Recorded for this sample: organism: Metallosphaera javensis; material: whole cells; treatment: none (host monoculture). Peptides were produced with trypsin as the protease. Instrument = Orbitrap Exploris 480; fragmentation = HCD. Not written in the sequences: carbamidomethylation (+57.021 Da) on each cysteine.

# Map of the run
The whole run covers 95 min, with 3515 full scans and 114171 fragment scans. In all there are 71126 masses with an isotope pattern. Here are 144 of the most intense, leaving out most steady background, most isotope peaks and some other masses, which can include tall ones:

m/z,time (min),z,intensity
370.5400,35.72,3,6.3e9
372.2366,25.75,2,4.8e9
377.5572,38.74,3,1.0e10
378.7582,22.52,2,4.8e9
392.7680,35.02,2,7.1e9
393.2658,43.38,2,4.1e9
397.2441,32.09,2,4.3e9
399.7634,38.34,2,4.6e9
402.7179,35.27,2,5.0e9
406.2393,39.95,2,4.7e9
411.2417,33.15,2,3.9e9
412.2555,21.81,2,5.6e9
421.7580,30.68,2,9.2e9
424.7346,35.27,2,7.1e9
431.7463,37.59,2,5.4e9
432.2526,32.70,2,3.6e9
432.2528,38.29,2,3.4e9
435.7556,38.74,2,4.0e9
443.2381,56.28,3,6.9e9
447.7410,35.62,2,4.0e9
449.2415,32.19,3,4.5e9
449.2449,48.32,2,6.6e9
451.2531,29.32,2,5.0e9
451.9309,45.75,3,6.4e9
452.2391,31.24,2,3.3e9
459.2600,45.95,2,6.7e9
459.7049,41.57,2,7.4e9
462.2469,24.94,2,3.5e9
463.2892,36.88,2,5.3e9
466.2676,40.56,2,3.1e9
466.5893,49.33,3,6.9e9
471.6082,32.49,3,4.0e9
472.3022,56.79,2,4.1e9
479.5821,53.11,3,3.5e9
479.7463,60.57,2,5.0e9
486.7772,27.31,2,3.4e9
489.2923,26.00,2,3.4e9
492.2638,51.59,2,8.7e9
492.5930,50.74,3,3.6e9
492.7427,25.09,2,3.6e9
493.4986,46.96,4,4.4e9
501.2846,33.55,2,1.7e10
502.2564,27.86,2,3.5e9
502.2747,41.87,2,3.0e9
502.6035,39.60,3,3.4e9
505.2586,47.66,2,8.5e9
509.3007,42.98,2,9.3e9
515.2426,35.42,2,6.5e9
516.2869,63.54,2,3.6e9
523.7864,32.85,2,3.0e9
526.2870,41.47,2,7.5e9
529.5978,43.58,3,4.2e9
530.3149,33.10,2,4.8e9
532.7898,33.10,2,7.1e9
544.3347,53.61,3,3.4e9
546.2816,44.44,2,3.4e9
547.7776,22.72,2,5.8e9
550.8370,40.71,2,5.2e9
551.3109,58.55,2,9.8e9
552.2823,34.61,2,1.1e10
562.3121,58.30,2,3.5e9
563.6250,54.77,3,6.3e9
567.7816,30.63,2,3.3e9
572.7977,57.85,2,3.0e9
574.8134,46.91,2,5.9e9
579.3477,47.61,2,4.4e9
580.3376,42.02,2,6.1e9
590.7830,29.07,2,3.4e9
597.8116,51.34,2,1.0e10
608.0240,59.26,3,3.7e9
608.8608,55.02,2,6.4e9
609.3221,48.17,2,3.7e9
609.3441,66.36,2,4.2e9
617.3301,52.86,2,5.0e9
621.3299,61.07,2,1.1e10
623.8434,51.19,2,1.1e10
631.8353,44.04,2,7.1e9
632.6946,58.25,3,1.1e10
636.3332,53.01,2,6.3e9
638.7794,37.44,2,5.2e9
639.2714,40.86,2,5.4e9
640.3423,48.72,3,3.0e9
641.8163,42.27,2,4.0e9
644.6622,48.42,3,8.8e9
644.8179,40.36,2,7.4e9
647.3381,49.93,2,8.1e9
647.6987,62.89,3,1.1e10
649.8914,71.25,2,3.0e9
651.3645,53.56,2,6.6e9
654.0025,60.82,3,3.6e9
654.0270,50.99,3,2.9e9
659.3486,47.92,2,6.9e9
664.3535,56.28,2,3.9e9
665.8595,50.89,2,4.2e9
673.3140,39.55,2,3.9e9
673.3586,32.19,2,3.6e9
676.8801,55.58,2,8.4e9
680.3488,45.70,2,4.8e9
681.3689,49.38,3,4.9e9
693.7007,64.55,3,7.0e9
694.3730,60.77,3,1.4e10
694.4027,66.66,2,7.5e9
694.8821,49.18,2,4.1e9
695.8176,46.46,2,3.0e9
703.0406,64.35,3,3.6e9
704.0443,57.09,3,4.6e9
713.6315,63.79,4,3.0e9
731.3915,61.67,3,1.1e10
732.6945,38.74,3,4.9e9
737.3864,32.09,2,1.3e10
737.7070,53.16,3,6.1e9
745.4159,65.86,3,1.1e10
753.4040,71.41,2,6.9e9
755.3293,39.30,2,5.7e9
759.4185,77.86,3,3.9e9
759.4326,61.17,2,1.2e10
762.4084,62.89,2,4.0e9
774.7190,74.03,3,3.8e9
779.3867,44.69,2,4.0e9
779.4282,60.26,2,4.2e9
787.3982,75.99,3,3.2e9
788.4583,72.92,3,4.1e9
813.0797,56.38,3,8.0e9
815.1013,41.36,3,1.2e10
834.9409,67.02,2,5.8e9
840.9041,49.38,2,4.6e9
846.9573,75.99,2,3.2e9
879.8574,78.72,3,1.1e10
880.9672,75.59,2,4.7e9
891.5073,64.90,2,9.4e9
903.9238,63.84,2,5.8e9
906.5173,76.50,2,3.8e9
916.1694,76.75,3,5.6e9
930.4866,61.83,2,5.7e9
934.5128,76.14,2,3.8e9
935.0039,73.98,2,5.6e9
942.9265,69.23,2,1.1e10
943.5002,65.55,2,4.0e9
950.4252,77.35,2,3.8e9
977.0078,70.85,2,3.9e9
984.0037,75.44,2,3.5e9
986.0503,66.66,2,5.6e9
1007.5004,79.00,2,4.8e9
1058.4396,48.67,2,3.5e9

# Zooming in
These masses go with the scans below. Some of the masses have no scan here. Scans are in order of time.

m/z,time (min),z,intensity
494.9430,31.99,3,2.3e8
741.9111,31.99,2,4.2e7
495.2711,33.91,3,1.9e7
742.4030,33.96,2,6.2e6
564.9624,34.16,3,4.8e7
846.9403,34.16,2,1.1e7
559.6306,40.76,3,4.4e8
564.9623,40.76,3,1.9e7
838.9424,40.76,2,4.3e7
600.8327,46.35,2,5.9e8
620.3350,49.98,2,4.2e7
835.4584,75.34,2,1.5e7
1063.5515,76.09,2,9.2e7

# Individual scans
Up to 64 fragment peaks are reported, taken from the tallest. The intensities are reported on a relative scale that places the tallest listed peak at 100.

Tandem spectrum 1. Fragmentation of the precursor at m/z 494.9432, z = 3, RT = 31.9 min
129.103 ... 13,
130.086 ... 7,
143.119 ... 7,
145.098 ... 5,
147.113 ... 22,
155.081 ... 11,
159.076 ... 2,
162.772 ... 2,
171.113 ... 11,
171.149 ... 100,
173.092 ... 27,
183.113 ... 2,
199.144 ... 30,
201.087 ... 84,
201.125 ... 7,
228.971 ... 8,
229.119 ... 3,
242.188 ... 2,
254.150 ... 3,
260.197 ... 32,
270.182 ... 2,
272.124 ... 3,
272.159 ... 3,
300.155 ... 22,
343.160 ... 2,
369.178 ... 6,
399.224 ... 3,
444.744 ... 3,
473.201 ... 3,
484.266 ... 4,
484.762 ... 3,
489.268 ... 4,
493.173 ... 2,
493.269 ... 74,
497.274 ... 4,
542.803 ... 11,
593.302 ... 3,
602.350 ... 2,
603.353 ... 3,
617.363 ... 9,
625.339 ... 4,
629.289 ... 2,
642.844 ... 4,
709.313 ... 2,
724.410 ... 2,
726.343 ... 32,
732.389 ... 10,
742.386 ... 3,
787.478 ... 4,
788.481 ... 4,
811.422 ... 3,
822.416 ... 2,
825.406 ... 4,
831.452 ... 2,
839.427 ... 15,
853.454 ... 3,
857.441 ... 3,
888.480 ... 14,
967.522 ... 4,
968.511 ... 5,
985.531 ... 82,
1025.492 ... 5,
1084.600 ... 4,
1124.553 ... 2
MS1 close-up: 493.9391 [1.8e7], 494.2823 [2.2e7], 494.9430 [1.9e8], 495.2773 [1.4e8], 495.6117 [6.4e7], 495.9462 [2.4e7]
Peptide: VVAEVPGVDKNDIK, 0.99
Fragment annotation:
  129.103 y1-H2O+
  130.086 y1-NH3+
  143.119 int. VA-CO
  147.113 y1+
  155.081 int. PG
  171.113 int. VA
  171.149 a2+
  173.092 int. AE-CO
  199.144 b2+
  201.087 int. AE
  201.125 int. EV-CO
  229.119 int. EV
  242.188 a3+
  254.150 int. VPG
  260.197 y2+
  270.182 b3+
  272.124 int. GVD
  300.155 int. VAE
  343.160 int. NDI
  369.178 int. PGVD
  399.224 b4+
  444.744 y8++
  473.201 int. DKND
  484.266 y9-H2O++
  489.268 y4+
  493.269 y9++
  497.274 int. PGVDK
  542.803 y10++
  617.363 y5+
  642.844 y12++
  732.389 y6+
  831.452 y7+
  888.480 y8+
  967.522 y9-H2O+
  968.511 y9-NH3+
  985.531 y9+
  1084.600 y10+

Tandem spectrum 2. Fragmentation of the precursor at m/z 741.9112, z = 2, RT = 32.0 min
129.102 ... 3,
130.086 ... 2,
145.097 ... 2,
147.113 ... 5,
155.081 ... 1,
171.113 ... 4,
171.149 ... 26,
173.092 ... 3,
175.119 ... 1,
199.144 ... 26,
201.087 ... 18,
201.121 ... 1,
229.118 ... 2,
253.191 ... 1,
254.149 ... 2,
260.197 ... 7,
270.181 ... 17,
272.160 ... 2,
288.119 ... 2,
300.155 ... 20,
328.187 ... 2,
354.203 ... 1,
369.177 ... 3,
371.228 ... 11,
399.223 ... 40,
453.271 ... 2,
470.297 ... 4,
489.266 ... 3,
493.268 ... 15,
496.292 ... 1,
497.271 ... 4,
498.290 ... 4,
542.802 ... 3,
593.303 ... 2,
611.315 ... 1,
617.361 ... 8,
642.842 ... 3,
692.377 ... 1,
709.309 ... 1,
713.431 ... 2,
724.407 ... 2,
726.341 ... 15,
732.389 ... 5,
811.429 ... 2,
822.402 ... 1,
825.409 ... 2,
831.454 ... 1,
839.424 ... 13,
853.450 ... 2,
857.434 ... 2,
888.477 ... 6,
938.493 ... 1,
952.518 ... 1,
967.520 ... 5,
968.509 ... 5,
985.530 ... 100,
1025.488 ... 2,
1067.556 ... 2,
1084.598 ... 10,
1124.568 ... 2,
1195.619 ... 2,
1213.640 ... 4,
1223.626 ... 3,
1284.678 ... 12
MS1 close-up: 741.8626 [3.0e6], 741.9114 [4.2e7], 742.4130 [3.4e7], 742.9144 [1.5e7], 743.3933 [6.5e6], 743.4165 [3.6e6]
The same neutral mass as scan 1, at another charge and at about the same time. Shared peaks include that scan's y6+, y7+, y8+, y9+, y9++, y10+, y10++ and y12++.
Peptide: VVAEVPGVDKNDIK, 0.99
Fragment annotation:
  129.102 y1-H2O+
  130.086 y1-NH3+
  147.113 y1+
  155.081 int. PG
  171.113 int. VA
  171.149 a2+
  173.092 int. AE-CO
  199.144 b2+
  201.087 int. AE
  201.121 int. EV-CO
  229.118 int. EV
  254.149 int. VPG
  260.197 y2+
  270.181 b3+
  300.155 int. VAE
  369.177 int. PGVD
  371.228 a4+
  399.223 b4+
  470.297 a5+
  489.266 y4+
  493.268 y9++
  497.271 int. PGVDK
  498.290 b5+
  542.802 y10++
  611.315 int. PGVDKN
  617.361 y5+
  642.842 y12++
  692.377 y13++
  732.389 y6+
  831.454 y7+
  888.477 y8+
  967.520 y9-H2O+
  968.509 y9-NH3+
  985.530 y9+
  1084.598 y10+
  1213.640 y11+
  1223.626 b12+
  1284.678 y12+

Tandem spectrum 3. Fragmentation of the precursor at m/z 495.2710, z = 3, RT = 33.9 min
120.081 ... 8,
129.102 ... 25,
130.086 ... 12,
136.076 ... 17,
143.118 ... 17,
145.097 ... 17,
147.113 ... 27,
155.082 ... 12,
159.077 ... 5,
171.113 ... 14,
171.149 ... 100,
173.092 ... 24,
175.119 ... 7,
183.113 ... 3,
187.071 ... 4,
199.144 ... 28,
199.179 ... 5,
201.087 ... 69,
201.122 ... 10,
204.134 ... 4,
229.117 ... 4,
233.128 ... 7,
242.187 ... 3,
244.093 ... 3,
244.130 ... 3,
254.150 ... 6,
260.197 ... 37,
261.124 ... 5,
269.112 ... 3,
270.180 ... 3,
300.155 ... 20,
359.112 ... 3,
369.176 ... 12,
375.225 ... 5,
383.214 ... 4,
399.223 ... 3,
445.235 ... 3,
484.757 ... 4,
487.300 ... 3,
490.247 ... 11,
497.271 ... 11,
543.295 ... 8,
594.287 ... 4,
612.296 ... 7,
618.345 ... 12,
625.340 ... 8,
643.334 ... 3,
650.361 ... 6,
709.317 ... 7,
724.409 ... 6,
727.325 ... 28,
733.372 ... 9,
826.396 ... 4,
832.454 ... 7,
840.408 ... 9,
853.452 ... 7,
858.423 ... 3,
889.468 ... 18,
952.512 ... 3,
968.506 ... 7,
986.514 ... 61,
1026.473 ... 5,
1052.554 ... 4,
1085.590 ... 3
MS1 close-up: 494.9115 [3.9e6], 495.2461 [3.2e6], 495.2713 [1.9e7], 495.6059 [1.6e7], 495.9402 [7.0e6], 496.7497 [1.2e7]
Against scan 2, the neutral mass is about 0.98 Da heavier. Shared peaks include scan 2's b2+, b3+, b4+, y1+ and y2+. Moved by the same mass: scan 2's y4+ to 490.247, y5+ to 618.345, y6+ to 733.372, y8+ to 889.468, y9+ to 986.514.
Peptide: VVAEVPGVDKN[Deamidated]DIK, 0.99
Fragment annotation:
  129.102 y1-H2O+
  130.086 y1-NH3+
  143.118 int. VA-CO
  147.113 y1+
  155.082 int. PG
  171.113 int. VA
  171.149 a2+
  173.092 int. AE-CO
  199.144 b2+
  201.087 int. AE
  201.122 int. EV-CO
  229.117 int. EV
  242.187 a3+
  244.130 int. DK
  254.150 int. VPG
  260.197 y2+
  270.180 b3+
  300.155 int. VAE
  369.176 int. PGVD
  375.225 y3+
  399.223 b4+
  445.235 y8++
  484.757 y9-H2O++
  490.247 y4+
  497.271 int. PGVDK
  543.295 y10++
  612.296 int. PGVDKN[Deamidated]
  618.345 y5+
  643.334 y12++
  733.372 y6+
  889.468 y8+
  968.506 y9-H2O+
  986.514 y9+
  1085.590 y10+

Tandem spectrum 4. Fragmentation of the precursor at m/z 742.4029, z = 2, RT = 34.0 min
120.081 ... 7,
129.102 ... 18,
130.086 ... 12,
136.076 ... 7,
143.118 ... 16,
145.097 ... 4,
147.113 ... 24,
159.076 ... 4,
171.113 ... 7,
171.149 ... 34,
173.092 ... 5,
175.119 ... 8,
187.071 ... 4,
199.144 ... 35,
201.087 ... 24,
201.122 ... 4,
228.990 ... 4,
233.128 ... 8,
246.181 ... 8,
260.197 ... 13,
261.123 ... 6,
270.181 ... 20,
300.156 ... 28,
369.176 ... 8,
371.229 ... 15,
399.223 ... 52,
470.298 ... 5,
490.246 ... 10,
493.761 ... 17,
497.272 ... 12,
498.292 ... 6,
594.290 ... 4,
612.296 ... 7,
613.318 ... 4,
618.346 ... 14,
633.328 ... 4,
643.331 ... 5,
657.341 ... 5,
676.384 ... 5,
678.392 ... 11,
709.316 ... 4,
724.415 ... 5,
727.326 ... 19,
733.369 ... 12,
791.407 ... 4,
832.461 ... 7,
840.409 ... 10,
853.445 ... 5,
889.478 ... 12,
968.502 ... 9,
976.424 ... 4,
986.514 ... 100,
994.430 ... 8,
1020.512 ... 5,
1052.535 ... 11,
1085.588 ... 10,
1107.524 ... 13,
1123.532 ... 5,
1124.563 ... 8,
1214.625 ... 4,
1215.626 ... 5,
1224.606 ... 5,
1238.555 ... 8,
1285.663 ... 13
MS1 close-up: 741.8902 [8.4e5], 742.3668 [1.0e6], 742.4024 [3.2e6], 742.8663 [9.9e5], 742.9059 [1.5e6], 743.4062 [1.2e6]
Same neutral mass as scan 3, at another charge and at about the same time. Shared peaks include scan 3's y1+, y2+, y4+, y5+, y6+, y9+, y10+ and y12++.
Peptide: VVAEVPGVDKN[Deamidated]DIK, 0.95
Fragment annotation:
  129.102 y1-H2O+
  130.086 y1-NH3+
  143.118 int. VA-CO
  147.113 y1+
  171.113 int. VA
  171.149 a2+
  173.092 int. AE-CO
  199.144 b2+
  201.087 int. AE
  260.197 y2+
  270.181 b3+
  300.156 int. VAE
  369.176 int. PGVD
  371.229 a4+
  399.223 b4+
  470.298 a5+
  490.246 y4+
  493.761 y9++
  497.272 int. PGVDK
  498.292 b5+
  612.296 int. PGVDKN[Deamidated]
  618.346 y5+
  643.331 y12++
  733.369 y6+
  968.502 y9-H2O+
  986.514 y9+
  1085.588 y10+
  1214.625 y11+
  1215.626 y11+ isotope
  1224.606 b12+
  1285.663 y12+

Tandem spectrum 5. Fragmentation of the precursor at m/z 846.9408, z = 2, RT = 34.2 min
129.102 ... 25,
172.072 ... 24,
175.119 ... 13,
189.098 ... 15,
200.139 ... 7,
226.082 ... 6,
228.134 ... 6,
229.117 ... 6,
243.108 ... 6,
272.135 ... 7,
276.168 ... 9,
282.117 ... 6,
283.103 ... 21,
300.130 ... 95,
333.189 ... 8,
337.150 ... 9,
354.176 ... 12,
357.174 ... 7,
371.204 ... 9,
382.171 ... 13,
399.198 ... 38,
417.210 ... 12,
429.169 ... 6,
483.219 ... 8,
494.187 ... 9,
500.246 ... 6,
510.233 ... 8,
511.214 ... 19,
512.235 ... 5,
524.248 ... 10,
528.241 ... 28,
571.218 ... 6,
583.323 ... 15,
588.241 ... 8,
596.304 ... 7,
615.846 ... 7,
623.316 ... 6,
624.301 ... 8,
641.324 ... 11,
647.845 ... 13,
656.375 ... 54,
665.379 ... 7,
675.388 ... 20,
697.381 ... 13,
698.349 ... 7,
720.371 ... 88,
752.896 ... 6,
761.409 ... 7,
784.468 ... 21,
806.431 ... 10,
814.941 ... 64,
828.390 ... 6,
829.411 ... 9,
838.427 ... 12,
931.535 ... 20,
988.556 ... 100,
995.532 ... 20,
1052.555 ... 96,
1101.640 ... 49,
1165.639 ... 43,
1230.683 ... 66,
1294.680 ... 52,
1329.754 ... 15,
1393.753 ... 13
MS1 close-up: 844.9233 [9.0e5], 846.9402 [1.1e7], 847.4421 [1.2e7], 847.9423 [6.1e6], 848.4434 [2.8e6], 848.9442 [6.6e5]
Peptide: GNQVEIGFKPVTM[Oxidation]TR, 0.99
Fragment annotation:
  172.072 b2+
  175.119 y1+
  200.139 int. QV-CO
  228.134 int. QV
  229.117 int. VE
  243.108 int. NQ
  272.135 a3+
  276.168 y2+
  282.117 b3-H2O+
  283.103 b3-NH3+
  300.130 b3+
  357.174 int. QVE
  371.204 a4+
  382.171 b4-NH3+
  399.198 b4+
  500.246 a5+
  510.233 b5-H2O+
  511.214 b5-NH3+
  524.248 y4+
  528.241 b5+
  583.323 y10++
  615.846 y11-CH4SO++
  623.316 y5+
  624.301 b6-NH3+
  641.324 b6+
  647.845 y11++
  656.375 y6-CH4SO+
  665.379 y12-CH4SO++
  697.381 y12++
  698.349 b7+
  720.371 y6+
  752.896 y13-NH3++
  761.409 y13++
  784.468 y7-CH4SO+
  814.941 prec-CH4SO++
  828.390 b8-NH3+
  838.427 prec-NH3++
  931.535 y8-CH4SO+
  988.556 y9-CH4SO+
  995.532 y8+
  1052.555 y9+
  1101.640 y10-CH4SO+
  1165.639 y10+
  1230.683 y11-CH4SO+
  1294.680 y11+
  1329.754 y12-CH4SO+
  1393.753 y12+

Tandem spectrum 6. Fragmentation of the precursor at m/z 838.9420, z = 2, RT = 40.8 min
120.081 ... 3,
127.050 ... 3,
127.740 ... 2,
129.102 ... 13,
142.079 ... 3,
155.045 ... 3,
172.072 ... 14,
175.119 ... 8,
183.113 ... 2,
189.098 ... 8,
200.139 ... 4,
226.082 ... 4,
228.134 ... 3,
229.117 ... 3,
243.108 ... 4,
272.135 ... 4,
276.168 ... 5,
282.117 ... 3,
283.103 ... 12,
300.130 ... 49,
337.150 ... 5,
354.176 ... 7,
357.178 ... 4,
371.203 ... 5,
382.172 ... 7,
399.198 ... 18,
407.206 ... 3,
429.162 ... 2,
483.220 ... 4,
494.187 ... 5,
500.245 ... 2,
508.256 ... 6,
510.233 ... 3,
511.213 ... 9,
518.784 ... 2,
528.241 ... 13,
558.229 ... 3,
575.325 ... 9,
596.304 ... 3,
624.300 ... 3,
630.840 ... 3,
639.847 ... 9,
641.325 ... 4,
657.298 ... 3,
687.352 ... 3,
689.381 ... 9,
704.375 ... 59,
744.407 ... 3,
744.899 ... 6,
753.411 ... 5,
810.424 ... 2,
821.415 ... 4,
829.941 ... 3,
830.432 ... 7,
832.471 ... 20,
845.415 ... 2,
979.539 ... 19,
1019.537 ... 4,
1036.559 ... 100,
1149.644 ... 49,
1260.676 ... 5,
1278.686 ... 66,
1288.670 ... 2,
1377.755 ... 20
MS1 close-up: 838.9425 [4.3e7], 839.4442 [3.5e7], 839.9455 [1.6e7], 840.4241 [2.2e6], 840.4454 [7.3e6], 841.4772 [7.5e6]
Against scan 5, this peptide measures about 16.00 Da lighter. The peaks in common include scan 5's b2+, b3+, b4+, b5+, b6+, y1+ and y2+. Moved by the same mass: scan 5's y4+ to 508.256, y6+ to 704.375, y8+ to 979.539, y9+ to 1036.559, y10+ to 1149.644.
Peptide: GNQVEIGFKPVTMTR, 0.99
Fragment annotation:
  120.081 F immonium
  155.045 b2-NH3+
  172.072 b2+
  175.119 y1+
  200.139 int. QV-CO
  228.134 int. QV
  229.117 int. VE
  243.108 int. NQ
  272.135 a3+
  276.168 y2+
  282.117 b3-H2O+
  283.103 b3-NH3+
  300.130 b3+
  357.178 int. QVE
  371.203 a4+
  382.172 b4-NH3+
  399.198 b4+
  407.206 y3+
  500.245 a5+
  508.256 y4+
  510.233 b5-H2O+
  511.213 b5-NH3+
  518.784 y9++
  528.241 b5+
  575.325 y10++
  624.300 b6-NH3+
  630.840 y11-H2O++
  639.847 y11++
  641.325 b6+
  687.352 y6-NH3+
  689.381 y12++
  704.375 y6+
  744.407 y13-H2O++
  744.899 y13-NH3++
  753.411 y13++
  829.941 prec-H2O++
  830.432 prec-NH3++
  832.471 y7+
  845.415 b8+
  979.539 y8+
  1019.537 y9-NH3+
  1036.559 y9+
  1149.644 y10+
  1260.676 y11-H2O+
  1278.686 y11+
  1377.755 y12+

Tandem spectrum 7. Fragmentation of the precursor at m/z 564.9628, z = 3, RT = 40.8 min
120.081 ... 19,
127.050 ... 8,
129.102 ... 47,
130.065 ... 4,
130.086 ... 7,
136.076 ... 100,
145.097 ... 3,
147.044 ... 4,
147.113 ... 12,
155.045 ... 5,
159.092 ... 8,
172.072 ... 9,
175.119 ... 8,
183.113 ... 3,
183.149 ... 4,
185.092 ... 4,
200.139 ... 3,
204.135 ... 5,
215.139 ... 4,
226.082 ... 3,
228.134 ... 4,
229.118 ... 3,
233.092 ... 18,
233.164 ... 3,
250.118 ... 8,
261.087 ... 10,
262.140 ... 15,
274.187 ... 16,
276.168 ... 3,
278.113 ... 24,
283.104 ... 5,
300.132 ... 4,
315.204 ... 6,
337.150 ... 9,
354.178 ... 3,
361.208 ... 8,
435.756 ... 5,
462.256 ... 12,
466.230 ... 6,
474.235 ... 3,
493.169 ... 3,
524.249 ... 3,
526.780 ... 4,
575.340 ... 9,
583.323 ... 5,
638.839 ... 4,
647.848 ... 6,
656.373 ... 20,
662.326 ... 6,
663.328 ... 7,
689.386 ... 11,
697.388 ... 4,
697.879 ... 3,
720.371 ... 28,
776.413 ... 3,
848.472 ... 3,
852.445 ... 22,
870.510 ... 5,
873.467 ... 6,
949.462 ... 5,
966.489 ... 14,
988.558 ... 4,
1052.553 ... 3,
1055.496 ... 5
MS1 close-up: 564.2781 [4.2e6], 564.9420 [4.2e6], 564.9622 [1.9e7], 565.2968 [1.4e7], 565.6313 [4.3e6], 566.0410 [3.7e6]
Same neutral mass as scan 5, at another charge, but 7 min later. The peaks in common include scan 5's y1+, y2+, y4+, y6+, y9+, y10++, y11++ and y12++.
Peptide: GNQVEIGFKPVTM[Oxidation]TR, 0.99
Fragment annotation:
  120.081 F immonium
  155.045 b2-NH3+
  172.072 b2+
  175.119 y1+
  276.168 y2+
  283.104 b3-NH3+
  300.132 b3+
  524.249 y4+
  526.780 y9++
  583.323 y10++
  638.839 y11-H2O++
  647.848 y11++
  656.373 y6-CH4SO+
  697.388 y12++
  720.371 y6+
  848.472 y7+
  988.558 y9-CH4SO+
  1052.553 y9+

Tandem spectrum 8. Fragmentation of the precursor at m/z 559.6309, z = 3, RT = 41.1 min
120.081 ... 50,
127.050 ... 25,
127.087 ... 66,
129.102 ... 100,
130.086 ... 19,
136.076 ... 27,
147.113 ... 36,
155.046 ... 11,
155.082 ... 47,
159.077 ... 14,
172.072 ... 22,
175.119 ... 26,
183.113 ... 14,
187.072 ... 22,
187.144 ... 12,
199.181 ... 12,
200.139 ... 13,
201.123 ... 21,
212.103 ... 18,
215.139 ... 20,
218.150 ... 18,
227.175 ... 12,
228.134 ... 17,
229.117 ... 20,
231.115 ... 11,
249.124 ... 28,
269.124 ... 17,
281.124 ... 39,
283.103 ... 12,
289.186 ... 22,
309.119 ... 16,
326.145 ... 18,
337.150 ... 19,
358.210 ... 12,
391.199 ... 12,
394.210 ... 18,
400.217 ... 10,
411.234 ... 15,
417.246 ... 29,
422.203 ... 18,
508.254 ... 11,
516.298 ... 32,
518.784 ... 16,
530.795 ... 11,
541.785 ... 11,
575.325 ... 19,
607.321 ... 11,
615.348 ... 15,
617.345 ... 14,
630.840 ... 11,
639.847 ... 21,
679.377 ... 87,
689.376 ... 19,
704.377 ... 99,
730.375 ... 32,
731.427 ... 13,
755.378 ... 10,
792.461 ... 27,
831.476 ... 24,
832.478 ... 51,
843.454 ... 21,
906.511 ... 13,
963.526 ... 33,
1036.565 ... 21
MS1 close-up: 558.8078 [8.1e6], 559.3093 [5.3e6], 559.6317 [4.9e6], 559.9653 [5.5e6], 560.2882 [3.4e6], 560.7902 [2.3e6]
The same neutral mass as scan 6, at another charge and at about the same time. Recurring here: that scan's y4+, y6+, y7+, y9+, y9++, y10++, y11++ and y12++.
Peptide: GNQVEIGFKPVTMTR, 0.99
Fragment annotation:
  120.081 F immonium
  155.046 b2-NH3+
  172.072 b2+
  175.119 y1+
  283.103 b3-NH3+
  508.254 y4+
  518.784 y9++
  575.325 y10++
  607.321 y5+
  630.840 y11-H2O++
  639.847 y11++
  689.376 y12++
  704.377 y6+
  832.478 y7+
  1036.565 y9+
Probable co-eluting peptide: EFLDVGTGPGK/2 at m/z 560.29, with y1+ 147.113, y4+ 358.210, y7+ 615.348, y8+ 730.375, y9+ 843.454

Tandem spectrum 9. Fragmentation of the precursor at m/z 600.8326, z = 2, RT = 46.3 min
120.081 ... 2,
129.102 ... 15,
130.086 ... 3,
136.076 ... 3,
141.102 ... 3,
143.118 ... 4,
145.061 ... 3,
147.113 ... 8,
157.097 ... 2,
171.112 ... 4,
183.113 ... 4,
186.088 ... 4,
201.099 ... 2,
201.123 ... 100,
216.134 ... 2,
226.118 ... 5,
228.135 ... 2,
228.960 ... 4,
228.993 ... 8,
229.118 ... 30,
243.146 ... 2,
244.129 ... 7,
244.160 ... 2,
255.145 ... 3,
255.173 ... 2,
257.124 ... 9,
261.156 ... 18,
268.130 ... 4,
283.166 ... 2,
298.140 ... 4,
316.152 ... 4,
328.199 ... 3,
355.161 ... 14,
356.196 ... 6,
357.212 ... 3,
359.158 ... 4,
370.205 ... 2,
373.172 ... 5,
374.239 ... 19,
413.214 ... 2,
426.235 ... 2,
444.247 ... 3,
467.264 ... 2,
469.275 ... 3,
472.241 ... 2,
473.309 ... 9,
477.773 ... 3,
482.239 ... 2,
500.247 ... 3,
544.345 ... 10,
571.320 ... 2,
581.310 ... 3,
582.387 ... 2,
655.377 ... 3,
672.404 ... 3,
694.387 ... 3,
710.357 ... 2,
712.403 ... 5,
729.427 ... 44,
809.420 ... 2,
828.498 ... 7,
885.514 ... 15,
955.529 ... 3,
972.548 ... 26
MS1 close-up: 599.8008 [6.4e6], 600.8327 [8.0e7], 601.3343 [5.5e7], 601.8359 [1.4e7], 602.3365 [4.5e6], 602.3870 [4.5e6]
Peptide: DLSGVGQAVLNK, 0.99
Fragment annotation:
  129.102 y1-H2O+
  130.086 y1-NH3+
  143.118 int. AV-CO
  145.061 int. SG
  147.113 y1+
  157.097 int. GV
  171.112 int. AV
  186.088 int. GQ
  201.123 a2+
  228.135 int. LN
  229.118 b2+
  243.146 y2-H2O+
  244.129 y2-NH3+
  257.124 int. GQA
  261.156 y2+
  298.140 b3-H2O+
  316.152 b3+
  355.161 b4-H2O+
  356.196 int. VGQA
  357.212 y3-NH3+
  373.172 b4+
  374.239 y3+
  444.247 a5+
  472.241 b5+
  473.309 y4+
  477.773 y10-H2O++
  544.345 y5+
  655.377 y6-NH3+
  672.404 y6+
  712.403 y7-NH3+
  729.427 y7+
  809.420 b9-H2O+
  828.498 y8+
  885.514 y9+
  955.529 y10-NH3+
  972.548 y10+

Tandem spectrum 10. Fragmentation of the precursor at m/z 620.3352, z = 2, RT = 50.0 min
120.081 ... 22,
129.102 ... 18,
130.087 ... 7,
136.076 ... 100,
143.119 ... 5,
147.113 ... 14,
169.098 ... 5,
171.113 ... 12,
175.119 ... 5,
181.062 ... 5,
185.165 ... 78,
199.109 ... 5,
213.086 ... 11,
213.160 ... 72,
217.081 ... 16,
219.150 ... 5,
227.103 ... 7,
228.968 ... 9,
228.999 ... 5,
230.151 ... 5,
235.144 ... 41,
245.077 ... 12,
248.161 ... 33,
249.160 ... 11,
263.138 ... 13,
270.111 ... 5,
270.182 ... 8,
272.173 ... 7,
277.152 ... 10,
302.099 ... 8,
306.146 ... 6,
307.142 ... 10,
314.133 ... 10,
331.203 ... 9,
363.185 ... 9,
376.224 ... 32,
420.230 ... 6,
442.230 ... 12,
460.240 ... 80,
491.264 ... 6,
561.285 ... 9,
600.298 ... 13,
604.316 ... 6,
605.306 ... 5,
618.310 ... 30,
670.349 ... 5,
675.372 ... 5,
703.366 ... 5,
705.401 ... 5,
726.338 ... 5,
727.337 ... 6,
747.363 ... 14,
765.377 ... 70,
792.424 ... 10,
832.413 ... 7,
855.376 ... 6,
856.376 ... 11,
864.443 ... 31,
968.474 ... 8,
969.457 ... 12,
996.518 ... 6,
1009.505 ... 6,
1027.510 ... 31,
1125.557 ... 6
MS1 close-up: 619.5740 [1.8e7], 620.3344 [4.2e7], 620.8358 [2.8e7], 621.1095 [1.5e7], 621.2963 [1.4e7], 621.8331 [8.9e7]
Peptide: VLYVFGTPDTK, 0.99
Fragment annotation:
  120.081 F immonium
  129.102 y1-H2O+
  130.087 y1-NH3+
  136.076 Y immonium
  147.113 y1+
  171.113 int. TP-CO
  185.165 a2+
  199.109 int. TP
  213.086 int. PD
  213.160 b2+
  217.081 int. DT
  230.151 y2-H2O+
  235.144 int. YV-CO
  248.161 y2+
  249.160 int. LY-CO
  263.138 int. YV
  277.152 int. LY
  306.146 int. FGT
  314.133 int. TPD
  363.185 y3+
  376.224 b3+
  442.230 y4-H2O+
  460.240 y4+
  561.285 y5+
  600.298 y6-H2O+
  618.310 y6+
  747.363 y7-H2O+
  765.377 y7+
  864.443 y8+
  1009.505 y9-H2O+
  1027.510 y9+

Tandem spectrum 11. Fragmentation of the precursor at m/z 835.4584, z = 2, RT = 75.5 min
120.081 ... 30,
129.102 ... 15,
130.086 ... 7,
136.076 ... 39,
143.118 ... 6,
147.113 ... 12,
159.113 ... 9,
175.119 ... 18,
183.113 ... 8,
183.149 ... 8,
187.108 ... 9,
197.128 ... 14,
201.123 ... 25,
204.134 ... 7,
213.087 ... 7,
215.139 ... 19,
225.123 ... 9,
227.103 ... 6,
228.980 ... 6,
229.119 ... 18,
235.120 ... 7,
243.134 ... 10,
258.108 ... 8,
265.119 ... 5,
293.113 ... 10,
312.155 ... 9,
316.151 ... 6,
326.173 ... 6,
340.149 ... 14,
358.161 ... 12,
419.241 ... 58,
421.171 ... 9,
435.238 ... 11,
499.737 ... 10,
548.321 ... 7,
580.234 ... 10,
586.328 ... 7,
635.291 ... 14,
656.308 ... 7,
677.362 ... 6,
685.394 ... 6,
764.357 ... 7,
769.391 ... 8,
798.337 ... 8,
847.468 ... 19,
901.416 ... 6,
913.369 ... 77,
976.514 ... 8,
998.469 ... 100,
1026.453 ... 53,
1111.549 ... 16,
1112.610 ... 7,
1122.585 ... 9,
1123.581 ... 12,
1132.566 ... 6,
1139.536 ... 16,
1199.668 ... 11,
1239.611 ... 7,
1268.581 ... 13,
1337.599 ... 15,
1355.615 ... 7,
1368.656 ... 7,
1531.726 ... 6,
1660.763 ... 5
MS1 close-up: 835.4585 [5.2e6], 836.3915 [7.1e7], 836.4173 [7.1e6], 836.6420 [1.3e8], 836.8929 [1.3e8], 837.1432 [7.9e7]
Peptide: ELDISTNLVVYYLK, 0.90
Fragment annotation:
  129.102 y1-H2O+
  130.086 y1-NH3+
  136.076 Y immonium
  147.113 y1+
  215.139 a2+
  225.123 b2-H2O+
  243.134 b2+
  340.149 b3-H2O+
  358.161 b3+
  586.328 y4+
  685.394 y5+
  1199.668 y10+

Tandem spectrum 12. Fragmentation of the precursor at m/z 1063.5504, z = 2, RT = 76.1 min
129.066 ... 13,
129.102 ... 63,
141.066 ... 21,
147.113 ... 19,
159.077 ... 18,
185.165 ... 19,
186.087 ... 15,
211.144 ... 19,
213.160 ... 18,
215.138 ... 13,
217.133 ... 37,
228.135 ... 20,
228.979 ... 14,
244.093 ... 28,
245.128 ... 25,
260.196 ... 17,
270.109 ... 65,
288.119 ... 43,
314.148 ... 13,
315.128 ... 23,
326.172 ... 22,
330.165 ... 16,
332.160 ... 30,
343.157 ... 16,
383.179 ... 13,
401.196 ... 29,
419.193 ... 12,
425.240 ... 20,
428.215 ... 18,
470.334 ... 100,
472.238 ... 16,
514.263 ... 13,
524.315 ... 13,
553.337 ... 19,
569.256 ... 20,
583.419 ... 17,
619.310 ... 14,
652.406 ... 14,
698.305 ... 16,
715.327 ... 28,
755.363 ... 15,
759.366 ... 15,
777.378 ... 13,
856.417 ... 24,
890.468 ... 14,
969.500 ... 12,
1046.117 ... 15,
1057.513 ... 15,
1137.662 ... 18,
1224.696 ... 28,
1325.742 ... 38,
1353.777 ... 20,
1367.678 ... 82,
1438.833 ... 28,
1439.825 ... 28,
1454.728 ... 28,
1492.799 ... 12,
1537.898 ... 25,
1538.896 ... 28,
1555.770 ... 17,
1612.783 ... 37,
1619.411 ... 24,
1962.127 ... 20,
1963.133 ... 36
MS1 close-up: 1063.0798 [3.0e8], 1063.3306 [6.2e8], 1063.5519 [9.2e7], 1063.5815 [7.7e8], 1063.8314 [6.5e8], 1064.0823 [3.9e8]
Peptide: LVSTLGTSPGGVFETFMNLR, 0.90
Fragment annotation:
  185.165 a2+
  213.160 b2+
  553.337 b6-H2O+
  1057.513 y8+
  1367.678 y12+
  1454.728 y13+
  1555.770 y14+
  1612.783 y15+

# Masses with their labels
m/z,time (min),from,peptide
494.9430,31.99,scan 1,VVAEVPGVDKNDIK
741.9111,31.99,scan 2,VVAEVPGVDKNDIK
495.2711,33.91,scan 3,VVAEVPGVDKN[Deamidated]DIK
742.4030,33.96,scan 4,VVAEVPGVDKN[Deamidated]DIK
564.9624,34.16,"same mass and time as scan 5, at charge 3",GNQVEIGFKPVTM[Oxidation]TR
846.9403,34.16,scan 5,GNQVEIGFKPVTM[Oxidation]TR
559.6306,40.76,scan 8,GNQVEIGFKPVTMTR
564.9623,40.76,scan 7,GNQVEIGFKPVTM[Oxidation]TR
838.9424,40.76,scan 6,GNQVEIGFKPVTMTR
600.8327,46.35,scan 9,DLSGVGQAVLNK
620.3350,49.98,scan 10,VLYVFGTPDTK
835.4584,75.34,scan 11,ELDISTNLVVYYLK
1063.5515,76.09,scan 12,LVSTLGTSPGGVFETFMNLR